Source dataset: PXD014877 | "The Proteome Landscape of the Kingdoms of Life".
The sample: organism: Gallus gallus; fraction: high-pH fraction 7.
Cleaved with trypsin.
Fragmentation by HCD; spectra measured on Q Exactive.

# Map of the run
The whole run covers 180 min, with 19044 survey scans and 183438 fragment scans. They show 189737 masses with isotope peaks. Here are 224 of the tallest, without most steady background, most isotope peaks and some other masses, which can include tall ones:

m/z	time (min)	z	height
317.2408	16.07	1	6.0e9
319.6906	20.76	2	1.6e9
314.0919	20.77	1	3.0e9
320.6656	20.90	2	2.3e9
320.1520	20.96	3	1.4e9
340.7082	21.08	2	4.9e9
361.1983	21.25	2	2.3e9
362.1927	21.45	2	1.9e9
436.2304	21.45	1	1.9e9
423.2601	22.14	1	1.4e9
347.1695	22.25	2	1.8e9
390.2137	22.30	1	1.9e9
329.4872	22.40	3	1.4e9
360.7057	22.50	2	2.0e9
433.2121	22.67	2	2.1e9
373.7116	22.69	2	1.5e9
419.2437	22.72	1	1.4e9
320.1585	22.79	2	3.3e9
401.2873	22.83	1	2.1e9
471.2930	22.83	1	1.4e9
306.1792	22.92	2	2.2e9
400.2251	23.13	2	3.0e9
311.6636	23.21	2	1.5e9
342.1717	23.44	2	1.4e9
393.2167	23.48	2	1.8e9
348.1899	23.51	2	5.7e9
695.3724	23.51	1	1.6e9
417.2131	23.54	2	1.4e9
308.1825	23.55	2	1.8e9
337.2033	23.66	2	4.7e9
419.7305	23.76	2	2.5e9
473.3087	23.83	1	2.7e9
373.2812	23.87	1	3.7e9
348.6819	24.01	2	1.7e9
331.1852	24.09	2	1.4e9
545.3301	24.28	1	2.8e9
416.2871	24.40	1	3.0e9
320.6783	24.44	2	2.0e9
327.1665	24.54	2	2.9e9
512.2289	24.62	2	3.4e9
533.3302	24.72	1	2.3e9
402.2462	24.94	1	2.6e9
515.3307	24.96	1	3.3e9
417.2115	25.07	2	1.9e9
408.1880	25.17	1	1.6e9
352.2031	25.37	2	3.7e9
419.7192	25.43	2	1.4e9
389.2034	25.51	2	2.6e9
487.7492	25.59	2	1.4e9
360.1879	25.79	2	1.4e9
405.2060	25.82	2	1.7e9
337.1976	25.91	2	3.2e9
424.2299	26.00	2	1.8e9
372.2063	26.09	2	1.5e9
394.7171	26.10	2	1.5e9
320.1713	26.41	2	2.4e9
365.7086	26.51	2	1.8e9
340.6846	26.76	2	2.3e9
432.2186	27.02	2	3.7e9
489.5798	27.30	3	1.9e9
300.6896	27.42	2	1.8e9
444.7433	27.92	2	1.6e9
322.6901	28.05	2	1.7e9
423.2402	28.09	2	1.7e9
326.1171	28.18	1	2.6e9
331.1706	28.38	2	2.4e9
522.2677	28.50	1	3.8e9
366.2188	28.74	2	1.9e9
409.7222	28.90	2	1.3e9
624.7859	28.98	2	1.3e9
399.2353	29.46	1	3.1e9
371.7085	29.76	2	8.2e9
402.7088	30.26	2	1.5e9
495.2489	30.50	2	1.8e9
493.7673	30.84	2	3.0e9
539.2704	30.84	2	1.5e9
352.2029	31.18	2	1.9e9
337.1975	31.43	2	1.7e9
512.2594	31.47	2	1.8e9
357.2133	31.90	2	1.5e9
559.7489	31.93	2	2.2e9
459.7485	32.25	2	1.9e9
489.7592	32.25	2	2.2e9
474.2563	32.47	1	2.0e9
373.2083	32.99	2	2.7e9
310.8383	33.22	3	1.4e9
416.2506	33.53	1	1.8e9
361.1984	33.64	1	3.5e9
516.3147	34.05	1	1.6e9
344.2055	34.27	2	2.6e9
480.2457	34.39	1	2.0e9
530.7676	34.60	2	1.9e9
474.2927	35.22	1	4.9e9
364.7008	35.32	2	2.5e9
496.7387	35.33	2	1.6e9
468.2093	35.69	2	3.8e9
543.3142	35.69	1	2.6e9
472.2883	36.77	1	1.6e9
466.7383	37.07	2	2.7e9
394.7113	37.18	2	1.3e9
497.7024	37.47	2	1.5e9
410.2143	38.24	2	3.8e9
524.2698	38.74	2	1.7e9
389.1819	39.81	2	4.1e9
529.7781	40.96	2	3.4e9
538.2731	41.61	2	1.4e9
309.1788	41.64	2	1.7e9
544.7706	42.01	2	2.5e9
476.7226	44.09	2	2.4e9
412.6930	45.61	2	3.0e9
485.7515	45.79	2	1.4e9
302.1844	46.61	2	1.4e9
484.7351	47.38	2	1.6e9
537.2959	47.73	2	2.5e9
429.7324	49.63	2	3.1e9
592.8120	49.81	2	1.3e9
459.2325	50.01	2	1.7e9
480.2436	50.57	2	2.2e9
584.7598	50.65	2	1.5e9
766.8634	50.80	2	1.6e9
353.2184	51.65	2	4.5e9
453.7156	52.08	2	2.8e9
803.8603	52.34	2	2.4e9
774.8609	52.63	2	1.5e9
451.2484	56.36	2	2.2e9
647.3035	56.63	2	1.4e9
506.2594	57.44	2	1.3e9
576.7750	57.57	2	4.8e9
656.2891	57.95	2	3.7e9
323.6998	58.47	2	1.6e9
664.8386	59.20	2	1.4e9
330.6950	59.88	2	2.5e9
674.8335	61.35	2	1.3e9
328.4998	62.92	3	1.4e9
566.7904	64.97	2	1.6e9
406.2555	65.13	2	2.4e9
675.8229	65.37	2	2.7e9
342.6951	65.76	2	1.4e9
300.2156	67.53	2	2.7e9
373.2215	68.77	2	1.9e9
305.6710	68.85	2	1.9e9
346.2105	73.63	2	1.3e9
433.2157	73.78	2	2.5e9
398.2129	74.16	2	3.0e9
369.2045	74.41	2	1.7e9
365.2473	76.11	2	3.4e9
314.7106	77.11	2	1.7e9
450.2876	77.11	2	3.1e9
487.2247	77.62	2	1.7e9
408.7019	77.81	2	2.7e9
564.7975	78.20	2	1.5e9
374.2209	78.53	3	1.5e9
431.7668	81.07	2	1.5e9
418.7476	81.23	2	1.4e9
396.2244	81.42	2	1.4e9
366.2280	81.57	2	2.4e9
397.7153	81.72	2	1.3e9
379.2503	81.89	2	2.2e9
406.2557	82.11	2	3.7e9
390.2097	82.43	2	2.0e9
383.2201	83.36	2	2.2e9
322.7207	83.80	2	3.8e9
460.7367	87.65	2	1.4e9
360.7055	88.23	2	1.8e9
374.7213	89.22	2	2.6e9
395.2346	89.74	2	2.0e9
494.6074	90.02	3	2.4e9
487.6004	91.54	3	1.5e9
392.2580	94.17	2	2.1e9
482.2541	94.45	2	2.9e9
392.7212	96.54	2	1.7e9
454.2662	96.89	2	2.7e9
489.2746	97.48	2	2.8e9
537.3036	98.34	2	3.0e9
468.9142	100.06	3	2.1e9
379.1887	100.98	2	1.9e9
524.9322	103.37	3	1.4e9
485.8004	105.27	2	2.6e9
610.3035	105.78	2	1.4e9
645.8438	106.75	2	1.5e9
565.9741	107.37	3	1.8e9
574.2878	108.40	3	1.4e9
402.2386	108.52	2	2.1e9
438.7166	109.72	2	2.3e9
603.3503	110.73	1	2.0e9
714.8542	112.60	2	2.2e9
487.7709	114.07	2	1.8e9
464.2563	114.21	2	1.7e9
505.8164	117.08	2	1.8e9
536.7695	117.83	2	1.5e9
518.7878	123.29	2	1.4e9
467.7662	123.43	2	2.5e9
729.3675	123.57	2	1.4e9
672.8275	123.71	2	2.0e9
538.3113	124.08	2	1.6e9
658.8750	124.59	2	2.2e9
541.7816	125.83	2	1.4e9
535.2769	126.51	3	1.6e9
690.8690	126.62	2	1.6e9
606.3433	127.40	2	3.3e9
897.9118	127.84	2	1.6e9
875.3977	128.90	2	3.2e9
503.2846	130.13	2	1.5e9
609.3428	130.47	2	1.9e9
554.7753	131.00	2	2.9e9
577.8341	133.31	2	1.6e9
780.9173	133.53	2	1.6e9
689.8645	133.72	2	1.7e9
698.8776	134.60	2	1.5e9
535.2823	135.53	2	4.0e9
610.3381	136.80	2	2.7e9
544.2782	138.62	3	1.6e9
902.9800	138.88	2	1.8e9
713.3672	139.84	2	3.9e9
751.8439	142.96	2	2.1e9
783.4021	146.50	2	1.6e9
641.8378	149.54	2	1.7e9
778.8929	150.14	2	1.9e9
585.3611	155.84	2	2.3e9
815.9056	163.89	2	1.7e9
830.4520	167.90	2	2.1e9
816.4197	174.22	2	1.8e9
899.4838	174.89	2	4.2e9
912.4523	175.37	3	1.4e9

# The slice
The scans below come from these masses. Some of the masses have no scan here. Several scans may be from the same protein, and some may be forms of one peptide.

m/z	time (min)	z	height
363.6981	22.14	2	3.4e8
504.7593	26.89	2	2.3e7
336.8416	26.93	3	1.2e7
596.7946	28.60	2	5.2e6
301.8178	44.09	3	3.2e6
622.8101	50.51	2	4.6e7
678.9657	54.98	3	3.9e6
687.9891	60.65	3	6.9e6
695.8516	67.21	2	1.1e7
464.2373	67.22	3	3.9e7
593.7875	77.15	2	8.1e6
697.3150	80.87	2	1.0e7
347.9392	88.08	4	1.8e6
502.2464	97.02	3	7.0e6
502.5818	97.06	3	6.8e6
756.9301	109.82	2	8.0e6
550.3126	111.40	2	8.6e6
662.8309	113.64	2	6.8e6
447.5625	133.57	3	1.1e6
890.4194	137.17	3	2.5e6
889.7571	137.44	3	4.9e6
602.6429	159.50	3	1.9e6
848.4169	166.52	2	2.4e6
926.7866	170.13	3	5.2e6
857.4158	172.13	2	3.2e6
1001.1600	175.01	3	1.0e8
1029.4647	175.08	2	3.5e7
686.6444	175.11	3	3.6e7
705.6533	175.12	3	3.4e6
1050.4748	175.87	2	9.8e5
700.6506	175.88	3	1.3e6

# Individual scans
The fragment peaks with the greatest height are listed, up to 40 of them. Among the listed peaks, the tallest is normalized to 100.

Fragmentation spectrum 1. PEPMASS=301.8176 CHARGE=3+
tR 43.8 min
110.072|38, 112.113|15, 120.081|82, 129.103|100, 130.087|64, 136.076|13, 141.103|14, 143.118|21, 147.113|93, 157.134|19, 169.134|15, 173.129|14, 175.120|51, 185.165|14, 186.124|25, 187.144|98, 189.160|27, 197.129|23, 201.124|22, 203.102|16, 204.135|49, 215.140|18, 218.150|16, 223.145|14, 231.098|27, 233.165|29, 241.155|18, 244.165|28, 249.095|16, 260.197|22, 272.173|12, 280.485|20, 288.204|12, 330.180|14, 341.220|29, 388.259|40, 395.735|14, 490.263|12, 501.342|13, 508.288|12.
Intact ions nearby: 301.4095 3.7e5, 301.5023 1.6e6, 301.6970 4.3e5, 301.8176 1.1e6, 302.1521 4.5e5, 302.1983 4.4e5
Matched peaks: {"imm H": 110.07, "imm F": 120.08, "y(1)-H2O": 129.10, "y(1)-NH3": 130.09, "y(1)": 147.11, "y(3)²⁺": 204.14, "b(4)²⁺": 249.10, "y(2)": 260.20, "precursor-CH4SO³⁺": 280.49, "y(5)²⁺": 330.18}
Candidates: {"PM(ox)HDFLK": "very low", "MFMSFLK": "very low"}
The fragments do not clearly separate these candidates.

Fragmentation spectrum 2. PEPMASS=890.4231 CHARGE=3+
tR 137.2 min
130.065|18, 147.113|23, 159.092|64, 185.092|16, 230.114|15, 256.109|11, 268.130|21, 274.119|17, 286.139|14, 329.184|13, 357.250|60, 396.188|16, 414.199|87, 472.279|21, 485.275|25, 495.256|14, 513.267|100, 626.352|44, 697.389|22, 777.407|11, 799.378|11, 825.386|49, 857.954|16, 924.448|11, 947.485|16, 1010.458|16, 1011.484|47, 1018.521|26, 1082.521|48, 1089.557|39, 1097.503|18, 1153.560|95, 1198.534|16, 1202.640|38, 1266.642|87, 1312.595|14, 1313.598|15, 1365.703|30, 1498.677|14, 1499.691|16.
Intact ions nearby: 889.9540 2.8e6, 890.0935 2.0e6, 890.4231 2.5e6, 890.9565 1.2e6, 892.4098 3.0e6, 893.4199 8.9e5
Matched peaks: {"y(1)": 147.11, "imm W": 159.09, "b(2)-H2O": 256.11, "b(2)": 274.12, "y(14)²⁺": 799.38, "y(7)": 825.39, "y(9)": 1010.46, "y(18)-NH3²⁺": 1011.48, "b(19)²⁺": 1082.52, "y(10)": 1097.50, "y(11)": 1198.53, "y(12)": 1312.60, "y(12) iso1": 1313.60, "y(13)": 1498.68, "y(13) iso1": 1499.69}
Candidates: {"WSLNQNDVIVWNTSGQPSHNENK picked at isotope +2": "medium", "WSLN(deam)QNDVIVWNTSGQPSHNENK picked at isotope +1": "very low", "WSLNQN(deam)DVIVWNTSGQPSHNENK picked at isotope +1": "very low"}
The extra dalton could be deamidation or an isotope peak.

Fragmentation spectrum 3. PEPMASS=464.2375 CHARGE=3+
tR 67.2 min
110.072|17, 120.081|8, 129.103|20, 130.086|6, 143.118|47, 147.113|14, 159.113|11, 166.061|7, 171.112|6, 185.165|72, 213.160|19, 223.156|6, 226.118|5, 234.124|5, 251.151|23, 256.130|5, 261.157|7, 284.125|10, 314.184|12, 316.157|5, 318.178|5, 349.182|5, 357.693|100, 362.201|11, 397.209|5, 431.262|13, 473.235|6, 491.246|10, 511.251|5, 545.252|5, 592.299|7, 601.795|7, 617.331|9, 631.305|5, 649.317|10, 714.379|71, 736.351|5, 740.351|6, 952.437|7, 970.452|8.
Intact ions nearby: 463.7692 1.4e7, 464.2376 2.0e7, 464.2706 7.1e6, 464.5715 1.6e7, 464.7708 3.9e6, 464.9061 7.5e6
Matched peaks: {"imm H": 110.07, "imm F": 120.08, "y(1)-H2O": 129.10, "y(1)-NH3": 130.09, "a(2)": 143.12, "y(1)": 147.11, "b(2)": 171.11, "y(2)": 261.16, "y(6)-H2O²⁺": 316.16, "y(3)": 362.20, "y(4)-H2O": 473.24, "y(4)": 491.25, "y(10)-H2O²⁺": 545.25, "y(5)": 592.30, "y(11)-H2O²⁺": 601.80, "y(6)-H2O": 631.31, "y(6)": 649.32, "y(7)": 736.35, "y(9)-H2O": 952.44, "y(9)": 970.45}
Candidates: {"GILHSFSGTETNK": "high"}

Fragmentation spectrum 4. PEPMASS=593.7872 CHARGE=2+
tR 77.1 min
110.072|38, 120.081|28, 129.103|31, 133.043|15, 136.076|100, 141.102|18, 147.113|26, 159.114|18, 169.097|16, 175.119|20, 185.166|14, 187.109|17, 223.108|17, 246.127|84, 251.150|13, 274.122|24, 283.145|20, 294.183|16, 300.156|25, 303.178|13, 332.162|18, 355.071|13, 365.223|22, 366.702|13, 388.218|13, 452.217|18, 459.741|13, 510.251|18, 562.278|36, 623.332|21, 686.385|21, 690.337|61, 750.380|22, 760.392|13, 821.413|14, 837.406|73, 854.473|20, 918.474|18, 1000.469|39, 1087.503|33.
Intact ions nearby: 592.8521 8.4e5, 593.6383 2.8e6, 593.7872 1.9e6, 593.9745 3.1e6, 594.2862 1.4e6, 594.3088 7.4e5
Matched peaks: {"imm F": 120.08, "imm C(cam)": 133.04, "imm Y": 136.08, "a(2)": 159.11, "b(2)-H2O": 169.10, "y(1)": 175.12, "b(2)": 187.11, "y(2)": 303.18, "b(3)-H2O": 332.16, "y(4)": 562.28, "y(5)": 690.34, "y(6)": 837.41, "y(7)": 1000.47, "y(8)": 1087.50}
Candidates: {"VSYFQC(cam)VQR": "high"}
Probably co-isolated: C(cam)IVHIHTPAGAAVSAM(ox)K/3 at m/z 593.64, with y(1) 147.11, b(2) 274.12, y(4) 452.22, b(4) 510.25, b(5) 623.33, y(8) 750.38, b(6) 760.39, y(10) 918.47

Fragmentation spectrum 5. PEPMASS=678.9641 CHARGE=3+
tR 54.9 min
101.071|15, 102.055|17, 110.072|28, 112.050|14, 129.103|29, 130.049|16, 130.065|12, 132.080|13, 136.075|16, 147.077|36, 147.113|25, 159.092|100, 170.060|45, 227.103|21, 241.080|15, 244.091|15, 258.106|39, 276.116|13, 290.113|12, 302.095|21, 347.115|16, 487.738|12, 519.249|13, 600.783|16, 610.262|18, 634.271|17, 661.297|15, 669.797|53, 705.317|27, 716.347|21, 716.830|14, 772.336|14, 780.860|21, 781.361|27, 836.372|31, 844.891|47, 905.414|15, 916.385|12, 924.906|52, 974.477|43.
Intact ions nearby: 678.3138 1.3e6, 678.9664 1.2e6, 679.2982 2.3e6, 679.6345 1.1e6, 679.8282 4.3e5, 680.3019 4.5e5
Matched peaks: {"imm Q": 101.07, "imm E": 102.06, "y(1)-H2O": 129.10, "y(1)": 147.11, "imm W": 159.09, "b(2)": 347.12, "y(12)²⁺": 780.86, "y(12)²⁺ iso1": 781.36, "y(13)-NH3²⁺": 836.37, "y(13)²⁺": 844.89, "y(14)-NH3²⁺": 916.39, "y(14)²⁺": 924.91}
Candidates: {"WC(cam)QEEEERNQLEEQK": "fairly high"}

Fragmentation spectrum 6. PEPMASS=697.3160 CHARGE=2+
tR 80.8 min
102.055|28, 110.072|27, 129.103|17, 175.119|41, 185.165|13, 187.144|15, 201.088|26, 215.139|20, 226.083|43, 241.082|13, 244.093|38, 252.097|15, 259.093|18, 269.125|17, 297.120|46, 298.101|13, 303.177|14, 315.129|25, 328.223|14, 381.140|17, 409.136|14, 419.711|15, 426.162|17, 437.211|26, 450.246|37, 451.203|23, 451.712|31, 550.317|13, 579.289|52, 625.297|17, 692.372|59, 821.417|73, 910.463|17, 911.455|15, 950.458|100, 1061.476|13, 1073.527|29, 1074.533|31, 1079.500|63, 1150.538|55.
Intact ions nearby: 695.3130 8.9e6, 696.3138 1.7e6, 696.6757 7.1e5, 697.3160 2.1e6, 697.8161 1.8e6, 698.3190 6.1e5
Matched peaks: {"a(1)": 102.06, "y(1)": 175.12, "internal-AE": 201.09, "b(2)-H2O": 226.08, "internal-EE-H2O": 241.08, "b(2)": 244.09, "internal-EE": 259.09, "b(3)-H2O": 297.12, "b(3)-NH3": 298.10, "y(2)": 303.18, "b(3)": 315.13, "b(4)-H2O": 426.16, "y(3)": 450.25, "y(4)": 579.29, "y(5)": 692.37, "y(6)": 821.42, "y(7)": 950.46, "y(8)": 1079.50, "y(9)": 1150.54}
Candidates: {"ENAEEELEFQR": "high"}

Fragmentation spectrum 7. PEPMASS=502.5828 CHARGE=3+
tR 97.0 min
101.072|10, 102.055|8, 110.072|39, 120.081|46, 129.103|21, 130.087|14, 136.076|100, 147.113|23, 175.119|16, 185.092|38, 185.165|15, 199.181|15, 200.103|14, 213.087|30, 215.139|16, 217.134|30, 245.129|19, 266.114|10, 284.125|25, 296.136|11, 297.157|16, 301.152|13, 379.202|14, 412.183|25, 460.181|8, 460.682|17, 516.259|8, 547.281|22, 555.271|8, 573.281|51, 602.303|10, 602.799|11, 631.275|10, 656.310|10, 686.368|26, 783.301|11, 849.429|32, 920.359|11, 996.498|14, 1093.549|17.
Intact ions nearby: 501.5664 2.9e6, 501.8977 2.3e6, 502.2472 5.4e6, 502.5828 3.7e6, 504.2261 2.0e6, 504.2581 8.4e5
Matched peaks: {"imm Q": 101.07, "imm H": 110.07, "imm F": 120.08, "y(1)-H2O": 129.10, "y(1)-NH3": 130.09, "imm Y": 136.08, "y(1)": 147.11, "a(2)": 185.09, "internal-AQ": 200.10, "b(2)": 213.09, "internal-PF-CO": 217.13, "internal-PF": 245.13, "b(3)-H2O": 266.11, "b(3)": 284.13, "internal-GHT": 296.14, "internal-PAQ": 297.16, "y(3)": 379.20, "b(4)": 412.18, "y(4)": 516.26, "y(9)²⁺": 547.28, "y(5)-H2O": 555.27, "y(5)": 573.28, "y(10)-H2O²⁺": 602.30, "y(10)-NH3²⁺": 602.80, "b(6)": 656.31, "y(6)": 686.37, "y(7)": 849.43, "y(8)": 996.50, "y(9)": 1093.55}
Candidates: {"DPAQPFYIGHTMK picked at isotope +1": "high"}

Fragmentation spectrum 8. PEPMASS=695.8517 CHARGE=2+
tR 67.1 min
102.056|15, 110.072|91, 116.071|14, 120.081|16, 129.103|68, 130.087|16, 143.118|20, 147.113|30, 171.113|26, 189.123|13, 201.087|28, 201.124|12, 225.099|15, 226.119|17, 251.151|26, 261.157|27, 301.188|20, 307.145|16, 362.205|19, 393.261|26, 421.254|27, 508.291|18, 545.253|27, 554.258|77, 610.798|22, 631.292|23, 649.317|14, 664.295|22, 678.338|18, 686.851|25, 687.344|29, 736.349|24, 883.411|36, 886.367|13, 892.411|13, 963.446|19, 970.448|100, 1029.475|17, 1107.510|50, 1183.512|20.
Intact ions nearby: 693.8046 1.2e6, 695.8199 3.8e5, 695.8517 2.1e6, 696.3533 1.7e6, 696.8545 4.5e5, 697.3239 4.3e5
Same neutral mass as scan 3, at another charge and at about the same time. Recurring here: that scan's b(2), y(1), y(2), y(3), y(6), y(7) and y(9).
Matched peaks: {"imm E": 102.06, "imm H": 110.07, "imm F": 120.08, "y(1)-H2O": 129.10, "y(1)-NH3": 130.09, "a(2)": 143.12, "y(1)": 147.11, "b(2)": 171.11, "internal-HS": 225.10, "internal-LH": 251.15, "y(2)": 261.16, "y(3)": 362.21, "a(4)": 393.26, "b(4)": 421.25, "b(5)": 508.29, "y(10)-H2O²⁺": 545.25, "y(10)²⁺": 554.26, "y(11)²⁺": 610.80, "y(6)": 649.32, "precursor-H2O²⁺": 686.85, "precursor-NH3²⁺": 687.34, "y(7)": 736.35, "y(8)": 883.41, "y(9)": 970.45, "y(10)": 1107.51}
Candidates: {"GILHSFSGTETNK": "high"}

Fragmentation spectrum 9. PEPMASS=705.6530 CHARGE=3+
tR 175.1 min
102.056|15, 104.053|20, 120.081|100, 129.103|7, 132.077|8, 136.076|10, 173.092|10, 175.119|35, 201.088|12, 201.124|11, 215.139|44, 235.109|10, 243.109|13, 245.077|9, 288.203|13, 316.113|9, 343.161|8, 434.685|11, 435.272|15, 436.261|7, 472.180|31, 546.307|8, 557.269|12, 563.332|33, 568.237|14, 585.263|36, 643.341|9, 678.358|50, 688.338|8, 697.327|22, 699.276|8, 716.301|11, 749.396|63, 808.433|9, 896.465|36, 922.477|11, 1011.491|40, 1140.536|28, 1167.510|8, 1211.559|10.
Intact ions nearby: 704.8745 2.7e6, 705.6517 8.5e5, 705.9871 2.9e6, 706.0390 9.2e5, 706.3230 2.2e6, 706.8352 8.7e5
Matched peaks: {"imm E": 102.06, "imm M": 104.05, "imm F": 120.08, "internal-TA": 173.09, "y(1)": 175.12, "internal-AE": 201.09, "b(2)": 243.11, "internal-ED": 245.08, "y(2)": 288.20, "internal-AED": 316.11, "internal-NDI": 343.16, "y(3)": 435.27, "b(4)": 472.18, "y(4)-NH3": 546.31, "a(5)": 557.27, "y(4)": 563.33, "b(5)-NH3": 568.24, "b(5)": 585.26, "y(5)": 678.36, "b(6)-NH3": 699.28, "b(6)": 716.30, "y(6)": 749.40, "y(7)": 896.47, "y(8)": 1011.49, "y(9)": 1140.54}
Candidates: {"(cam)-GQNDIMSTAEDFADQFLR": "medium"}

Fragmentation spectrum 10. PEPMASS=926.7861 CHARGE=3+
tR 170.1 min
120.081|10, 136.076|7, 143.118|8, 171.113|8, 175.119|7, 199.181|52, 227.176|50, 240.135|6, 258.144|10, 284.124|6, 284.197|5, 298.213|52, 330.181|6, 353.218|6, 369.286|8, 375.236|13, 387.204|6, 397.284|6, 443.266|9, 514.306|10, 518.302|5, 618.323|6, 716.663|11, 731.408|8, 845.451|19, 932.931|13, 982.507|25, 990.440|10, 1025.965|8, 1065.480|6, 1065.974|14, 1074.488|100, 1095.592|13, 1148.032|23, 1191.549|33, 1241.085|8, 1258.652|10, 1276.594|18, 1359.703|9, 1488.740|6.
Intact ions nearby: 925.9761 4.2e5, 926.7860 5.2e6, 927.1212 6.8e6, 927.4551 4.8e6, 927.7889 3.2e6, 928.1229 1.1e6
Matched peaks: {"imm F": 120.08, "imm Y": 136.08, "internal-AV-CO": 143.12, "internal-AV": 171.11, "y(1)": 175.12, "a(2)": 199.18, "b(2)": 227.18, "internal-AVS-H2O": 240.14, "internal-AVS": 258.14, "internal-PAD": 284.12, "internal-IAV": 284.20, "b(3)": 298.21, "a(4)": 369.29, "y(3)": 375.24, "b(4)": 397.28, "y(5)": 618.32, "y(6)": 731.41, "y(7)": 845.45, "y(15)²⁺": 932.93, "y(8)": 982.51, "y(16)²⁺": 990.44, "y(17)²⁺": 1025.97, "y(18)-H2O²⁺": 1065.48, "y(18)-NH3²⁺": 1065.97, "y(18)²⁺": 1074.49, "y(9)": 1095.59, "y(19)²⁺": 1148.03, "y(20)²⁺": 1191.55, "y(21)²⁺": 1241.09, "y(10)": 1258.65, "y(22)²⁺": 1276.59, "y(11)": 1359.70, "y(12)": 1488.74}
Candidates: {"IIAVSFPADC(cam)SEETYLHNLQDVTR": "high"}

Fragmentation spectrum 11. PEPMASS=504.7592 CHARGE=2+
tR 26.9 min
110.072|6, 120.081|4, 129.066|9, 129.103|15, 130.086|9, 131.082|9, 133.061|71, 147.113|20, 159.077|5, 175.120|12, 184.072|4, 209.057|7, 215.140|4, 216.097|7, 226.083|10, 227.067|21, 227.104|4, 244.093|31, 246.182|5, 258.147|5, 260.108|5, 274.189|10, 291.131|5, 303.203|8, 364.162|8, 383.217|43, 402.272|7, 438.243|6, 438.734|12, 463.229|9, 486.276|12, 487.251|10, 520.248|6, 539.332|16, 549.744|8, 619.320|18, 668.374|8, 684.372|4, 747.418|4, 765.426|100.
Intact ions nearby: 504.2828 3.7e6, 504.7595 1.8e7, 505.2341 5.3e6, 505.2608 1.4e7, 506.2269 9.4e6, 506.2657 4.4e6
Matched peaks: {"imm H": 110.07, "y(1)-H2O": 129.10, "y(1)-NH3": 130.09, "y(1)": 147.11, "a(2)": 216.10, "b(2)-H2O": 226.08, "b(2)-NH3": 227.07, "internal-PE": 227.10, "b(2)": 244.09, "y(2)": 246.18, "y(3)": 303.20, "internal-PEH": 364.16, "y(7)²⁺": 383.22, "y(4)": 402.27, "y(8)-H2O²⁺": 438.24, "y(8)-NH3²⁺": 438.73, "internal-PEHV": 463.23, "y(5)": 539.33, "internal-PEHVGV": 619.32, "y(6)": 668.37, "y(7)-H2O": 747.42, "y(7)": 765.43}
Candidates: {"DQPEHVGVK": "high"}

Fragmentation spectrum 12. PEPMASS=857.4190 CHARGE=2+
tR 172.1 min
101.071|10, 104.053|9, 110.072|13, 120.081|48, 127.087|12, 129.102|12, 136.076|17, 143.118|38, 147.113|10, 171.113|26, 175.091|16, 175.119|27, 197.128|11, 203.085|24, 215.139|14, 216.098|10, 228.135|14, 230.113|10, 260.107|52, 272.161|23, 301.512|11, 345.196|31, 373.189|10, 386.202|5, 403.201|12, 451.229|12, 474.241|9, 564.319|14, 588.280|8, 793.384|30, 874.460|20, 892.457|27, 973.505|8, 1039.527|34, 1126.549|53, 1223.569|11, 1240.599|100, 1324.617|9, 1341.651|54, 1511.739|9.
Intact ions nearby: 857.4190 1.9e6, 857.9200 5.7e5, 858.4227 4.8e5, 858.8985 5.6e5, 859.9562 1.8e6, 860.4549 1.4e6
Matched peaks: {"imm M": 104.05, "imm F": 120.08, "internal-GI-CO": 143.12, "internal-GI": 171.11, "a(2)": 175.09, "y(1)": 175.12, "internal-IT-H2O": 197.13, "b(2)": 203.09, "internal-IT": 215.14, "internal-TN": 216.10, "b(3)": 260.11, "internal-GIT": 272.16, "a(4)": 345.20, "b(4)": 373.19, "internal-GITN": 386.20, "internal-MGIT": 403.20, "y(3)": 451.23, "b(5)": 474.24, "y(4)": 564.32, "b(6)": 588.28, "y(6)": 793.38, "y(7)": 892.46, "y(8)": 1039.53, "y(9)": 1126.55, "y(10)-NH3": 1223.57, "y(10)": 1240.60, "y(11)-NH3": 1324.62, "y(11)": 1341.65, "y(13)": 1511.74}
Candidates: {"AMGITNSFVNDIFER": "high"}

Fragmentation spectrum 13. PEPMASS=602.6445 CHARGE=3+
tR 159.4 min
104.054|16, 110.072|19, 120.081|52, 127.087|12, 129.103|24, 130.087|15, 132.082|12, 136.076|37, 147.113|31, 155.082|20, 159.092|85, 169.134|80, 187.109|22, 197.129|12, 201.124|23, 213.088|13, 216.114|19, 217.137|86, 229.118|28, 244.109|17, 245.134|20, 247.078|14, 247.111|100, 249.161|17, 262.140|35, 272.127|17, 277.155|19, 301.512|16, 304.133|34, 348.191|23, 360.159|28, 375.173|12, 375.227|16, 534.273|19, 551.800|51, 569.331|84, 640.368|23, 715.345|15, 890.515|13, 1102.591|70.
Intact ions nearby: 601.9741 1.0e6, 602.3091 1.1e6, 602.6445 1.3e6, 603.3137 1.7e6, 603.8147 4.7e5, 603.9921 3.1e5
Matched peaks: {"imm M": 104.05, "imm H": 110.07, "y(1)-H2O": 129.10, "y(1)-NH3": 130.09, "y(1)": 147.11, "imm W": 159.09, "internal-DL-CO": 201.12, "internal-PD": 213.09, "internal-GW-CO": 216.11, "a(2)": 217.14, "internal-DL": 229.12, "internal-GW": 244.11, "b(2)": 245.13, "internal-MD": 247.08, "y(2)": 262.14, "internal-DVG": 272.13, "b(3)": 360.16, "y(3)": 375.23, "y(10)²⁺": 551.80, "y(5)": 569.33, "y(6)": 640.37, "b(13)²⁺": 715.35, "y(8)": 890.52, "y(10)": 1102.59}
Candidates: {"IMDVGWPDLHAPPLDK picked at isotope +2": "high"}

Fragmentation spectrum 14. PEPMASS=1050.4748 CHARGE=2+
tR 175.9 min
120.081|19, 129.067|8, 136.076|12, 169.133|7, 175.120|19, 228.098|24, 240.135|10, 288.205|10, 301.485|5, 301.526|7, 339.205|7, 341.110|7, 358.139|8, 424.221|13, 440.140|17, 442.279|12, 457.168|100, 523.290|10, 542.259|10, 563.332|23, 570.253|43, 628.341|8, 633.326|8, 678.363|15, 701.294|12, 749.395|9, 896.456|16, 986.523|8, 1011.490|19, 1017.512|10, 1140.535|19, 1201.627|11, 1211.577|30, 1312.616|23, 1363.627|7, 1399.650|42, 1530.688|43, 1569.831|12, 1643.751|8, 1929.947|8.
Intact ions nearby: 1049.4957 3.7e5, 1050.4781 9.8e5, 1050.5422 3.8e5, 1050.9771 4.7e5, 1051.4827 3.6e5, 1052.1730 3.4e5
Matched peaks: {"imm F": 120.08, "y(1)": 175.12, "b(2)": 228.10, "y(2)": 288.21, "internal-QND": 358.14, "b(4)-NH3": 440.14, "b(4)": 457.17, "a(5)": 542.26, "y(4)": 563.33, "b(5)": 570.25, "y(5)": 678.36, "b(6)": 701.29, "y(6)": 749.40, "y(7)": 896.46, "y(8)": 1011.49, "y(9)": 1140.54, "y(10)": 1211.58, "y(11)": 1312.62, "y(12)": 1399.65, "y(13)": 1530.69}
Candidates: {"(ac)-GQNDIMSTAEDFADQFLR": "high"}

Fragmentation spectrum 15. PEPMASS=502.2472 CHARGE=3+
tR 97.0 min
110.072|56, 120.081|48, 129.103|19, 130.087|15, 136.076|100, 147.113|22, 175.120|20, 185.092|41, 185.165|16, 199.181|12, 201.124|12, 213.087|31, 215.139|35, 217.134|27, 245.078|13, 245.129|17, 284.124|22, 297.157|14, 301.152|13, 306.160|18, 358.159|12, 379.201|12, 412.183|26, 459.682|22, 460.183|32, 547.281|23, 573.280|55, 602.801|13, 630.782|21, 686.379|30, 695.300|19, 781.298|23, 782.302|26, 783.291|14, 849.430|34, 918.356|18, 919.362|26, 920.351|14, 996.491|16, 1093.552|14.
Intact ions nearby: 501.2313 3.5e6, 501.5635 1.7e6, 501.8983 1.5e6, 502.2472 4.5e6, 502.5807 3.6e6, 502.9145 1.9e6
Matched peaks: {"imm H": 110.07, "imm F": 120.08, "y(1)-H2O": 129.10, "y(1)-NH3": 130.09, "imm Y": 136.08, "y(1)": 147.11, "a(2)": 185.09, "b(2)": 213.09, "internal-PF-CO": 217.13, "internal-PF": 245.13, "b(3)": 284.12, "internal-PAQ": 297.16, "y(3)": 379.20, "b(4)": 412.18, "y(9)²⁺": 547.28, "y(5)": 573.28, "y(10)-NH3²⁺": 602.80, "y(7)": 849.43, "y(8)": 996.49, "y(9)": 1093.55}
Candidates: {"DPAQPFYIGHTMK": "high"}

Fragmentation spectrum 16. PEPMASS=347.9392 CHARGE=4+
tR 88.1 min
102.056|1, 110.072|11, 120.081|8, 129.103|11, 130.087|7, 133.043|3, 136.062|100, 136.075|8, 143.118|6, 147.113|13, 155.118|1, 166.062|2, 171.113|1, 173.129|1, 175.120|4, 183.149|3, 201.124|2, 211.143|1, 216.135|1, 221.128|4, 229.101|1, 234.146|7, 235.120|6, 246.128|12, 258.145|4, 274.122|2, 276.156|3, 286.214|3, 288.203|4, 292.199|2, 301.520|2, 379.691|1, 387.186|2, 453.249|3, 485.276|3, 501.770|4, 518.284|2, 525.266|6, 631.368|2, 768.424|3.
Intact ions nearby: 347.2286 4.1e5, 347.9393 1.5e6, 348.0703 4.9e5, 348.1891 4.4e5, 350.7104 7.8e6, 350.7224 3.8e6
Matched peaks: {"imm E": 102.06, "imm H": 110.07, "y(1)-H2O": 129.10, "y(1)-NH3": 130.09, "imm C(cam)": 133.04, "y(1)": 147.11, "a(2)": 246.13, "y(2)-H2O": 258.15, "b(2)": 274.12, "y(2)": 276.16, "b(6)²⁺": 379.69, "y(3)-H2O": 387.19, "y(7)²⁺": 453.25, "y(8)²⁺": 501.77, "y(4)": 518.28, "y(5)": 631.37, "y(6)": 768.42}
Candidates: {"LC(cam)LPHHILEEK": "high"}

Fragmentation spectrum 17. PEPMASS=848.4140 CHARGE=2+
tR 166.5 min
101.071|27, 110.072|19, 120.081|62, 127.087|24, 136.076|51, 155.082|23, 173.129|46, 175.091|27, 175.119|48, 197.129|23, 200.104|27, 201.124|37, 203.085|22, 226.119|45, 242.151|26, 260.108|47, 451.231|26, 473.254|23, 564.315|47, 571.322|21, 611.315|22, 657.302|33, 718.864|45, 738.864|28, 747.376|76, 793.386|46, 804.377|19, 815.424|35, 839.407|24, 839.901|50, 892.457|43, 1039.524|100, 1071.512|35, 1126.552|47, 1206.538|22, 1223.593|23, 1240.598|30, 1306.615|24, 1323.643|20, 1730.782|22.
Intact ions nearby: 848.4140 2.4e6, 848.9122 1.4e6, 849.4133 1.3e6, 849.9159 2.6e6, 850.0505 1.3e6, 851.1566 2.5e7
Compared with scan 12, the neutral mass is about 18.01 Da lighter. The peaks in common include scan 12's y(1), y(3), y(4), y(6), y(7), y(8), y(9) and y(10). Shifted by that mass: that scan's y(11) to 1323.64.
Matched peaks: {"imm F": 120.08, "a(2)": 175.09, "y(1)": 175.12, "internal-IT(-h2o)": 197.13, "b(2)": 203.09, "b(3)": 260.11, "y(3)": 451.23, "y(4)": 564.32, "b(7)": 657.30, "y(12)²⁺": 718.86, "y(13)-NH3²⁺": 738.86, "y(13)²⁺": 747.38, "y(6)": 793.39, "b(8)": 804.38, "precursor-H2O²⁺": 839.41, "precursor-NH3²⁺": 839.90, "y(7)": 892.46, "y(8)": 1039.52, "y(9)": 1126.55, "y(10)": 1240.60, "y(11)-NH3": 1306.62, "y(11)": 1323.64}
Candidates: {"AMGIT(-h2o)NSFVNDIFER": "fairly high"}

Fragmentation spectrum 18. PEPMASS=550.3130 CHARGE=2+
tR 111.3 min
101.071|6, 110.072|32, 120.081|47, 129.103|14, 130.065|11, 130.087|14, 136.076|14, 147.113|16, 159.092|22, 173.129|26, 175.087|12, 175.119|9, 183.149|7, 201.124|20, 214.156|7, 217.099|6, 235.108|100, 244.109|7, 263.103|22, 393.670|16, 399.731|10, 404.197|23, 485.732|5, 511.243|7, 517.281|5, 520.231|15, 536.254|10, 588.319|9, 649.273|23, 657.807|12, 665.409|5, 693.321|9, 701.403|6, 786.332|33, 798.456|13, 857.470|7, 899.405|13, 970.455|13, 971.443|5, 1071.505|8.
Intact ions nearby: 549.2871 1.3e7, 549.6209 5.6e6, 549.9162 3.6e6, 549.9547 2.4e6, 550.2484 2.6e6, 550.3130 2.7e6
Matched peaks: {"y(1)-H2O": 129.10, "y(1)-NH3": 130.09, "y(1)": 147.11, "a(2)": 173.13, "b(2)": 201.12, "y(7)²⁺": 399.73, "y(3)": 404.20, "y(4)": 517.28, "y(5)": 588.32, "y(6)": 701.40, "y(7)": 798.46}
Candidates: {"SITPLALPC(cam)K": "high"}

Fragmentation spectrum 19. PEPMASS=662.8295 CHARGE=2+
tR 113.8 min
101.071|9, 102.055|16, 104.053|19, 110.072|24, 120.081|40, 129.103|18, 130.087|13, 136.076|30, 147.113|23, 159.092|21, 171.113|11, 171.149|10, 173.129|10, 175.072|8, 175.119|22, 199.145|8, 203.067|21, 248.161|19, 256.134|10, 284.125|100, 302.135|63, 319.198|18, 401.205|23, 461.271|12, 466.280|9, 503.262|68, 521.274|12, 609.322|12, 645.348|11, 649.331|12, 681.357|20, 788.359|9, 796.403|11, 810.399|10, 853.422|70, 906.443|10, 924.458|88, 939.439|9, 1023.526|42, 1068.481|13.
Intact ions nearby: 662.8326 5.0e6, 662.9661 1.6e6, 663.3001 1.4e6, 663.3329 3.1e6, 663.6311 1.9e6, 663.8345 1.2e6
Matched peaks: {"imm E": 102.06, "imm F": 120.08, "internal-AV": 171.11, "y(1)": 175.12, "b(3)-H2O": 284.13, "b(3)": 302.14, "b(4)": 401.21, "y(9)-H2O²⁺": 503.26, "y(6)": 796.40, "y(7)": 853.42, "y(8)-H2O": 906.44, "y(8)": 924.46, "y(9)": 1023.53}
Candidates: {"TEAVAGAFSRC(cam)R": "very low"}

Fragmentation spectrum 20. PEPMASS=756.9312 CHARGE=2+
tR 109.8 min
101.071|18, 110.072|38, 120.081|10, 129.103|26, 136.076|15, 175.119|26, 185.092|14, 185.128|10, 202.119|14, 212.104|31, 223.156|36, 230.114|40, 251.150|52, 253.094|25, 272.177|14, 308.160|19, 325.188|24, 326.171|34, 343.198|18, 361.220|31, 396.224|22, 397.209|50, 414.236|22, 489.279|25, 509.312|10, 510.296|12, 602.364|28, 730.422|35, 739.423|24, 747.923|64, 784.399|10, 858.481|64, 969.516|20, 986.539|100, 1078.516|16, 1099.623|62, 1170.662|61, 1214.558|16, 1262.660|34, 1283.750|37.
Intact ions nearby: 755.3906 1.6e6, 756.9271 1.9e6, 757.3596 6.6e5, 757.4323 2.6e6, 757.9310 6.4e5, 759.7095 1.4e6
Matched peaks: {"a(1)": 101.07, "y(1)": 175.12, "internal-LA": 185.13, "a(2)": 202.12, "b(2)-H2O": 212.10, "b(2)": 230.11, "b(3)-H2O": 325.19, "b(3)-NH3": 326.17, "b(3)": 343.20, "y(3)": 361.22, "b(4)-H2O": 396.22, "b(4)-NH3": 397.21, "b(4)": 414.24, "y(4)": 489.28, "b(5)-H2O": 509.31, "b(5)-NH3": 510.30, "y(5)": 602.36, "y(6)": 730.42, "precursor-H2O²⁺": 747.92, "y(7)": 858.48, "y(8)-NH3": 969.52, "y(8)": 986.54, "y(9)": 1099.62, "y(10)": 1170.66, "y(11)": 1283.75}
Candidates: {"QTLALQQQLQSVR": "high"}

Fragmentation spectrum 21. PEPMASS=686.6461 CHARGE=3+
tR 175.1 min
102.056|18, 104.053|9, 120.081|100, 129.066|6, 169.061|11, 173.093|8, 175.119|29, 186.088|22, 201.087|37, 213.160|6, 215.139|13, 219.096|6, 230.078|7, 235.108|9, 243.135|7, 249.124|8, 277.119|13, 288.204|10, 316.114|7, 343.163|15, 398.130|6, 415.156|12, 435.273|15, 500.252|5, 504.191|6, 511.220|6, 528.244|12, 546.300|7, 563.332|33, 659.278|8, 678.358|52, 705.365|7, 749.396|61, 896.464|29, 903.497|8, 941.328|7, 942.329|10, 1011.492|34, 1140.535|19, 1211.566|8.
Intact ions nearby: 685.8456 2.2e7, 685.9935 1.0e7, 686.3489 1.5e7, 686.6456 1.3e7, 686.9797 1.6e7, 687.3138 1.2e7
Compared with scan 14, the neutral mass is about 42.02 Da lighter. Recurring here: scan 14's y(2), y(4), y(5), y(6), y(7), y(8), y(9) and y(10). Moved by the same mass: that scan's b(4) to 415.16, b(5) to 528.24, b(6) to 659.28.
Matched peaks: {"imm E": 102.06, "imm M": 104.05, "imm F": 120.08, "b(2)-NH3": 169.06, "internal-TA": 173.09, "y(1)": 175.12, "b(2)": 186.09, "internal-AE": 201.09, "internal-ND": 230.08, "y(2)": 288.20, "internal-AED": 316.11, "internal-NDI": 343.16, "b(4)-NH3": 398.13, "b(4)": 415.16, "y(3)": 435.27, "b(5)-NH3": 511.22, "b(5)": 528.24, "y(4)-NH3": 546.30, "y(4)": 563.33, "b(6)": 659.28, "y(5)": 678.36, "y(6)": 749.40, "y(7)": 896.46, "y(8)": 1011.49, "y(9)": 1140.54, "y(10)": 1211.57}
Candidates: {"GQNDIMSTAEDFADQFLR": "high"}

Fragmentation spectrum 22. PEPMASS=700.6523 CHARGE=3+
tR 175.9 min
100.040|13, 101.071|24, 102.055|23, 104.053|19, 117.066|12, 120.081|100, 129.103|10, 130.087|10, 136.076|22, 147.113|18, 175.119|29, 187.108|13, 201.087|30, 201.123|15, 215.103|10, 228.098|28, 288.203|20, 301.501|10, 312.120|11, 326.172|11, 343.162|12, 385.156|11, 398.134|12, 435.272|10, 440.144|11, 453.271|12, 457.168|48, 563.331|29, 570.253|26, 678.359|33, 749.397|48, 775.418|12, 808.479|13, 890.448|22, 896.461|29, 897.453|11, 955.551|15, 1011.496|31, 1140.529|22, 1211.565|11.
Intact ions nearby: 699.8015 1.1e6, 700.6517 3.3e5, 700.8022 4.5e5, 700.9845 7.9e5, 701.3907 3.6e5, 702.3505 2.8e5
Same neutral mass as scan 14, in a different charge state and at about the same time. The peaks in common include that scan's y(2), y(4), y(5), y(6), y(7), y(8), y(9) and y(10).
Matched peaks: {"b(1)": 100.04, "imm Q": 101.07, "imm E": 102.06, "imm M": 104.05, "imm F": 120.08, "y(1)": 175.12, "internal-AE": 201.09, "b(2)": 228.10, "y(2)": 288.20, "internal-NDI": 343.16, "y(3)": 435.27, "b(4)-NH3": 440.14, "b(4)": 457.17, "y(4)": 563.33, "b(5)": 570.25, "y(5)": 678.36, "y(6)": 749.40, "y(7)": 896.46, "y(8)": 1011.50, "y(9)": 1140.53, "y(10)": 1211.57}
Candidates: {"(ac)-GQNDIMSTAEDFADQFLR": "high"}

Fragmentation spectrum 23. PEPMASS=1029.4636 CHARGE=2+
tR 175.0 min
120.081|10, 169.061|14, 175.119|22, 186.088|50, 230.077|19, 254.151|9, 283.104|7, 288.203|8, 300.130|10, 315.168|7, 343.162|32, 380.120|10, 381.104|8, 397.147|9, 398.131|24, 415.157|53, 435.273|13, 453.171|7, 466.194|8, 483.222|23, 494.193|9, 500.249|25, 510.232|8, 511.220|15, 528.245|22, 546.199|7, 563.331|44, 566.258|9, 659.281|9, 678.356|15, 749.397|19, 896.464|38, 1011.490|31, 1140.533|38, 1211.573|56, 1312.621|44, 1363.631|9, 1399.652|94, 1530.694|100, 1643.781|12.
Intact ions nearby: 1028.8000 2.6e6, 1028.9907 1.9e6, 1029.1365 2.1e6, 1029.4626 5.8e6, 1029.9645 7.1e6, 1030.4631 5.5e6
Same neutral mass as scan 21, at another charge and at about the same time. Recurring here: scan 21's y(3), y(4), y(5), y(6), y(7), y(8), y(9) and y(10).
Matched peaks: {"imm F": 120.08, "b(2)-NH3": 169.06, "y(1)": 175.12, "b(2)": 186.09, "internal-ND": 230.08, "b(3)-NH3": 283.10, "y(2)": 288.20, "b(3)": 300.13, "internal-NDI": 343.16, "b(4)-H2O": 397.15, "b(4)-NH3": 398.13, "b(4)": 415.16, "y(3)": 435.27, "a(5)": 500.25, "b(5)-H2O": 510.23, "b(5)-NH3": 511.22, "b(5)": 528.25, "y(4)": 563.33, "b(6)": 659.28, "y(5)": 678.36, "y(6)": 749.40, "y(7)": 896.46, "y(8)": 1011.49, "y(9)": 1140.53, "y(10)": 1211.57, "y(11)": 1312.62, "y(12)": 1399.65, "y(13)": 1530.69, "y(14)": 1643.78}
Candidates: {"GQNDIMSTAEDFADQFLR": "high"}

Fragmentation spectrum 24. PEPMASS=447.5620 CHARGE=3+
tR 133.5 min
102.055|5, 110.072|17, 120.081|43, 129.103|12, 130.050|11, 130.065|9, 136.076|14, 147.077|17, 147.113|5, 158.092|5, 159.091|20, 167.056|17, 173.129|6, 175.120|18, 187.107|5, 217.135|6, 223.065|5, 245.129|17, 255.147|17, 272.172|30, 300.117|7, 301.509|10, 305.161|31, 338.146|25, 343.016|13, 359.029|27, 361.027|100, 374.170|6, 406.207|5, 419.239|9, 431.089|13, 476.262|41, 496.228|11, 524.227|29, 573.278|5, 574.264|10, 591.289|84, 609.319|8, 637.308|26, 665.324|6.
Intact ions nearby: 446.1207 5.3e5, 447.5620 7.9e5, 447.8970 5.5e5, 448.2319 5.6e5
Matched peaks: {"imm E": 102.06, "imm H": 110.07, "imm F": 120.08, "y(1)-NH3": 158.09, "imm W": 159.09, "y(1)": 175.12, "internal-FP-CO": 217.14, "internal-FP": 245.13, "y(2)-NH3": 255.15, "y(2)": 272.17, "b(3)": 338.15, "y(3)": 419.24, "y(4)": 476.26, "a(4)": 496.23, "b(4)": 524.23, "y(5)-H2O": 573.28, "y(5)-NH3": 574.26, "y(5)": 591.29, "a(5)": 609.32, "b(5)": 637.31}
Candidates: {"AEHWLLDGFPR": "high"}

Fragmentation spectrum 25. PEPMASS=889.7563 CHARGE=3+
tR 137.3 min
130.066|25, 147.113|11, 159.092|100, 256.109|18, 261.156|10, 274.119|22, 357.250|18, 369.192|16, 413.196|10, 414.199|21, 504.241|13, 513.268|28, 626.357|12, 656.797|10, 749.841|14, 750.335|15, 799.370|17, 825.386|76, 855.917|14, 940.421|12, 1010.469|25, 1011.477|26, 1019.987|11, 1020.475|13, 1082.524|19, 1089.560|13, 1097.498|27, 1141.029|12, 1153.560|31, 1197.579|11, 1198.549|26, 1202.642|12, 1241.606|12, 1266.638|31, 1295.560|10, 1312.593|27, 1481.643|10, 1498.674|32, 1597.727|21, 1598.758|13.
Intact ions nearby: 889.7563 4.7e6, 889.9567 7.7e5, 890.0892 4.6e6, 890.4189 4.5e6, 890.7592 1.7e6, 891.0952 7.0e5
Matched peaks: {"y(1)": 147.11, "imm W": 159.09, "b(2)-H2O": 256.11, "y(2)": 261.16, "b(2)": 274.12, "b(3)-H2O": 369.19, "y(7)²⁺": 413.20, "y(4)": 504.24, "y(12)²⁺": 656.80, "y(13)²⁺": 749.84, "y(14)²⁺": 799.37, "y(7)": 825.39, "y(15)²⁺": 855.92, "b(8)-NH3": 940.42, "y(9)": 1010.47, "y(18)-NH3²⁺": 1011.48, "y(18)²⁺": 1019.99, "b(19)²⁺": 1082.52, "y(10)": 1097.50, "y(20)²⁺": 1141.03, "y(21)²⁺": 1197.58, "y(11)": 1198.55, "y(12)-NH3": 1295.56, "y(12)": 1312.59, "y(13)-NH3": 1481.64, "y(13)": 1498.67, "y(14)": 1597.73}
Candidates: {"WSLNQNDVIVWNTSGQPSHNENK": "high"}

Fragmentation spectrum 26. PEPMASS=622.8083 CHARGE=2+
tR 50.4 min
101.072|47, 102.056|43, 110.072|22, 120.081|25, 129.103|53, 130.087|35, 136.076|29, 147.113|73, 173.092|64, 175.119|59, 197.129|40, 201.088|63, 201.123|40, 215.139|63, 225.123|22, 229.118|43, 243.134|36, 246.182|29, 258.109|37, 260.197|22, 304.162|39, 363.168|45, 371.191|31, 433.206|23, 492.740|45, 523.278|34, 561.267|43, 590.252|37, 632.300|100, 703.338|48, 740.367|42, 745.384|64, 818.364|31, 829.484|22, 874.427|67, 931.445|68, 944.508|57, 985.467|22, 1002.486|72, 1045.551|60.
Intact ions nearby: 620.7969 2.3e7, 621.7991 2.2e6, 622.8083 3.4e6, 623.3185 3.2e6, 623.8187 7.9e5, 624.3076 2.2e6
Matched peaks: {"imm Q": 101.07, "imm E": 102.06, "y(1)": 175.12, "a(2)": 215.14, "b(2)-H2O": 225.12, "b(2)": 243.13, "y(2)": 304.16, "b(3)": 371.19, "y(3)": 433.21, "y(8)-H2O²⁺": 492.74, "y(4)": 561.27, "y(5)": 632.30, "y(6)": 745.38, "y(7)": 874.43, "y(8)-NH3": 985.47, "y(8)": 1002.49}
Candidates: {"LEQELAQEER": "high"}

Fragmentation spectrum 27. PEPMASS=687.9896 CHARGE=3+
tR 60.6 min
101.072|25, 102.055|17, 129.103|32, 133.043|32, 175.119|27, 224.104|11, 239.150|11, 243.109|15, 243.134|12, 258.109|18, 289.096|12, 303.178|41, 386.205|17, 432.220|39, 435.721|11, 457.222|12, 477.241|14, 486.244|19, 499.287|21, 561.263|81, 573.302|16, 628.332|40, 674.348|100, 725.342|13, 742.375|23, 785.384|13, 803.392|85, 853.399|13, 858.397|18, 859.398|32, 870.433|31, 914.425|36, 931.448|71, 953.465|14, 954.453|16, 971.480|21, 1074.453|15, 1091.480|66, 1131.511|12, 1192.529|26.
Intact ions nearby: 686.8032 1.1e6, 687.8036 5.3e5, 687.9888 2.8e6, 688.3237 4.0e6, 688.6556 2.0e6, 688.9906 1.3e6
Matched peaks: {"imm Q": 101.07, "imm E": 102.06, "imm C(cam)": 133.04, "y(1)": 175.12, "b(2)-H2O": 239.15, "internal-NQ": 243.11, "internal-EL": 243.13, "internal-QE": 258.11, "internal-C(cam)Q": 289.10, "y(2)": 303.18, "b(3)": 386.21, "y(3)": 432.22, "b(7)²⁺": 435.72, "y(7)-H2O²⁺": 457.22, "b(8)-H2O²⁺": 477.24, "b(8)²⁺": 486.24, "b(4)": 499.29, "y(4)": 561.26, "b(5)": 628.33, "y(5)": 674.35, "b(6)-NH3": 725.34, "b(6)": 742.38, "y(6)-H2O": 785.38, "y(6)": 803.39, "b(7)-NH3": 853.40, "b(7)": 870.43, "y(7)-NH3": 914.43, "y(7)": 931.45, "b(8)-H2O": 953.47, "b(8)-NH3": 954.45, "b(8)": 971.48, "y(8)-NH3": 1074.45, "y(8)": 1091.48, "b(9)": 1131.51, "y(9)": 1192.53}
Candidates: {"KQELENQTC(cam)QELEEQR": "high"}

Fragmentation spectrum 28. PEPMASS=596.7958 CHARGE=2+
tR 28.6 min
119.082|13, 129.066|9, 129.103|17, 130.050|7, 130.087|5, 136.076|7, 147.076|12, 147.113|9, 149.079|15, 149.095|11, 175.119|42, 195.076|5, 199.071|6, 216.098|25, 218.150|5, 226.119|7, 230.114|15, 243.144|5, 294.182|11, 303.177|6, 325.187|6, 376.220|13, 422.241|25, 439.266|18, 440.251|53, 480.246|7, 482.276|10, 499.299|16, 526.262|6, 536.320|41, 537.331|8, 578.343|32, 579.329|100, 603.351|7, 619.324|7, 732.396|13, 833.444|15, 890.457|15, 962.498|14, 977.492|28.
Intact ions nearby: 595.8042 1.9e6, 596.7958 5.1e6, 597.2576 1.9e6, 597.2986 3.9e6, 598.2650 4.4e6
Matched peaks: {"y(1)-H2O": 129.10, "y(1)-NH3": 130.09, "y(1)": 147.11, "b(2)-NH3": 199.07, "b(2)": 216.10, "y(2)": 218.15, "internal-SAA": 230.11, "y(4)": 376.22, "y(10)-H2O²⁺": 480.25, "y(6)": 603.35, "y(7)": 732.40, "y(8)": 833.44, "y(9)": 890.46, "y(10)": 977.49}
Candidates: {"TNSGTENISAAK": "high"}

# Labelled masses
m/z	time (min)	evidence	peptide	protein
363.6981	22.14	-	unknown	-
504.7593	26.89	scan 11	DQPEHVGVK	ISCA1
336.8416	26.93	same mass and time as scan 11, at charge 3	DQPEHVGVK	ISCA1
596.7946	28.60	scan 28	TNSGTENISAAK	CRACD
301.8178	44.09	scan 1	PM(ox)HDFLK (only a guess)	SURF4, if the peptide is right
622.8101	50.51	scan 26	LEQELAQEER	HMG20B
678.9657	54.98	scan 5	WC(cam)QEEEERNQLEEQK	CRACD
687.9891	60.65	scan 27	KQELENQTC(cam)QELEEQR	CRACD
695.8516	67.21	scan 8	GILHSFSGTETNK	AK4
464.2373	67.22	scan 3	GILHSFSGTETNK	AK4
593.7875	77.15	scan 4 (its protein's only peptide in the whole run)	VSYFQC(cam)VQR	CCND3 (rests on one peptide)
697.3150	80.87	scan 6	ENAEEELEFQR	LRCH1
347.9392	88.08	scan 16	LC(cam)LPHHILEEK	LRCH1
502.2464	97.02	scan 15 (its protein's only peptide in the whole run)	DPAQPFYIGHTMK	C1GALT1C1 (rests on one peptide)
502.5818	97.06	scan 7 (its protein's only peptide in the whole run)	DPAQPFYIGHTMK picked at isotope +1	C1GALT1C1 (rests on one peptide)
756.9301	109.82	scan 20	QTLALQQQLQSVR	HMG20B
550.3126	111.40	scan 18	SITPLALPC(cam)K	TNS3
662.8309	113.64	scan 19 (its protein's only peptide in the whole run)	TEAVAGAFSRC(cam)R (only a guess)	HMG box domain-containing protein (A0A8D0WCA5), if the peptide is right (rests on one peptide)
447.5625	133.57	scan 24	AEHWLLDGFPR	AK4
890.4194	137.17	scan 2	WSLNQNDVIVWNTSGQPSHNENK picked at isotope +2 (uncertain)	LRCH1
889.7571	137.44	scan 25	WSLNQNDVIVWNTSGQPSHNENK	LRCH1
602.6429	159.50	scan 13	IMDVGWPDLHAPPLDK picked at isotope +2	TNS3
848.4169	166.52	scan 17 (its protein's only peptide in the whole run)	AMGIT(-h2o)NSFVNDIFER	Core Histone H2A/H2B/H3 domain-containing protein (A0AAA9TEQ4) (rests on one peptide)
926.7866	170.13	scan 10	IIAVSFPADC(cam)SEETYLHNLQDVTR	TNS3
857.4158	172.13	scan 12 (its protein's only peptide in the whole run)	AMGITNSFVNDIFER	Core Histone H2A/H2B/H3 domain-containing protein (A0AAA9TEQ4) (rests on one peptide)
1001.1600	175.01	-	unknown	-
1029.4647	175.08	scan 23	GQNDIMSTAEDFADQFLR	SURF4
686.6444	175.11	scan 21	GQNDIMSTAEDFADQFLR	SURF4
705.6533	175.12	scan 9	(cam)-GQNDIMSTAEDFADQFLR (uncertain)	SURF4, if the peptide is right
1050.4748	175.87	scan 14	(ac)-GQNDIMSTAEDFADQFLR	SURF4
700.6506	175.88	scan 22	(ac)-GQNDIMSTAEDFADQFLR	SURF4

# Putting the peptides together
- Scans 2, 6, 16 and 25: 3 peptides of Leucine rich repeats and calponin homology domain containing 1 (LRCH1, A0A8V0XEX2). These scans cover residues 495-505, 527-549 and 718-728 of its 752 residues.
- Scans 3, 8 and 24: 2 peptides of Adenylate kinase 4, mitochondrial (AK4, A0A8V0ZQU1). These scans cover residues 82-92 and 189-201 of its 223 residues.
- Scans 5, 27 and 28: 3 peptides of Capping protein inhibiting regulator of actin dynamics (CRACD, A0A8V0YJ86). These scans cover residues 393-408, 568-582 and 990-1001 of its 1486 residues.
- Scans 10, 13 and 18: 3 peptides of Tensin 3 (TNS3, A0A8V0Y2S7). These scans cover residues 152-175, 204-219 and 1410-1419 of its 1587 residues.
- Scans 20 and 26: 2 peptides of SWI/SNF-related matrix-associated actin-dependent regulator of chromatin subfamily E member 1-related (HMG20B, A0A8V1AF71). These scans cover residues 244-266 of its 327 residues.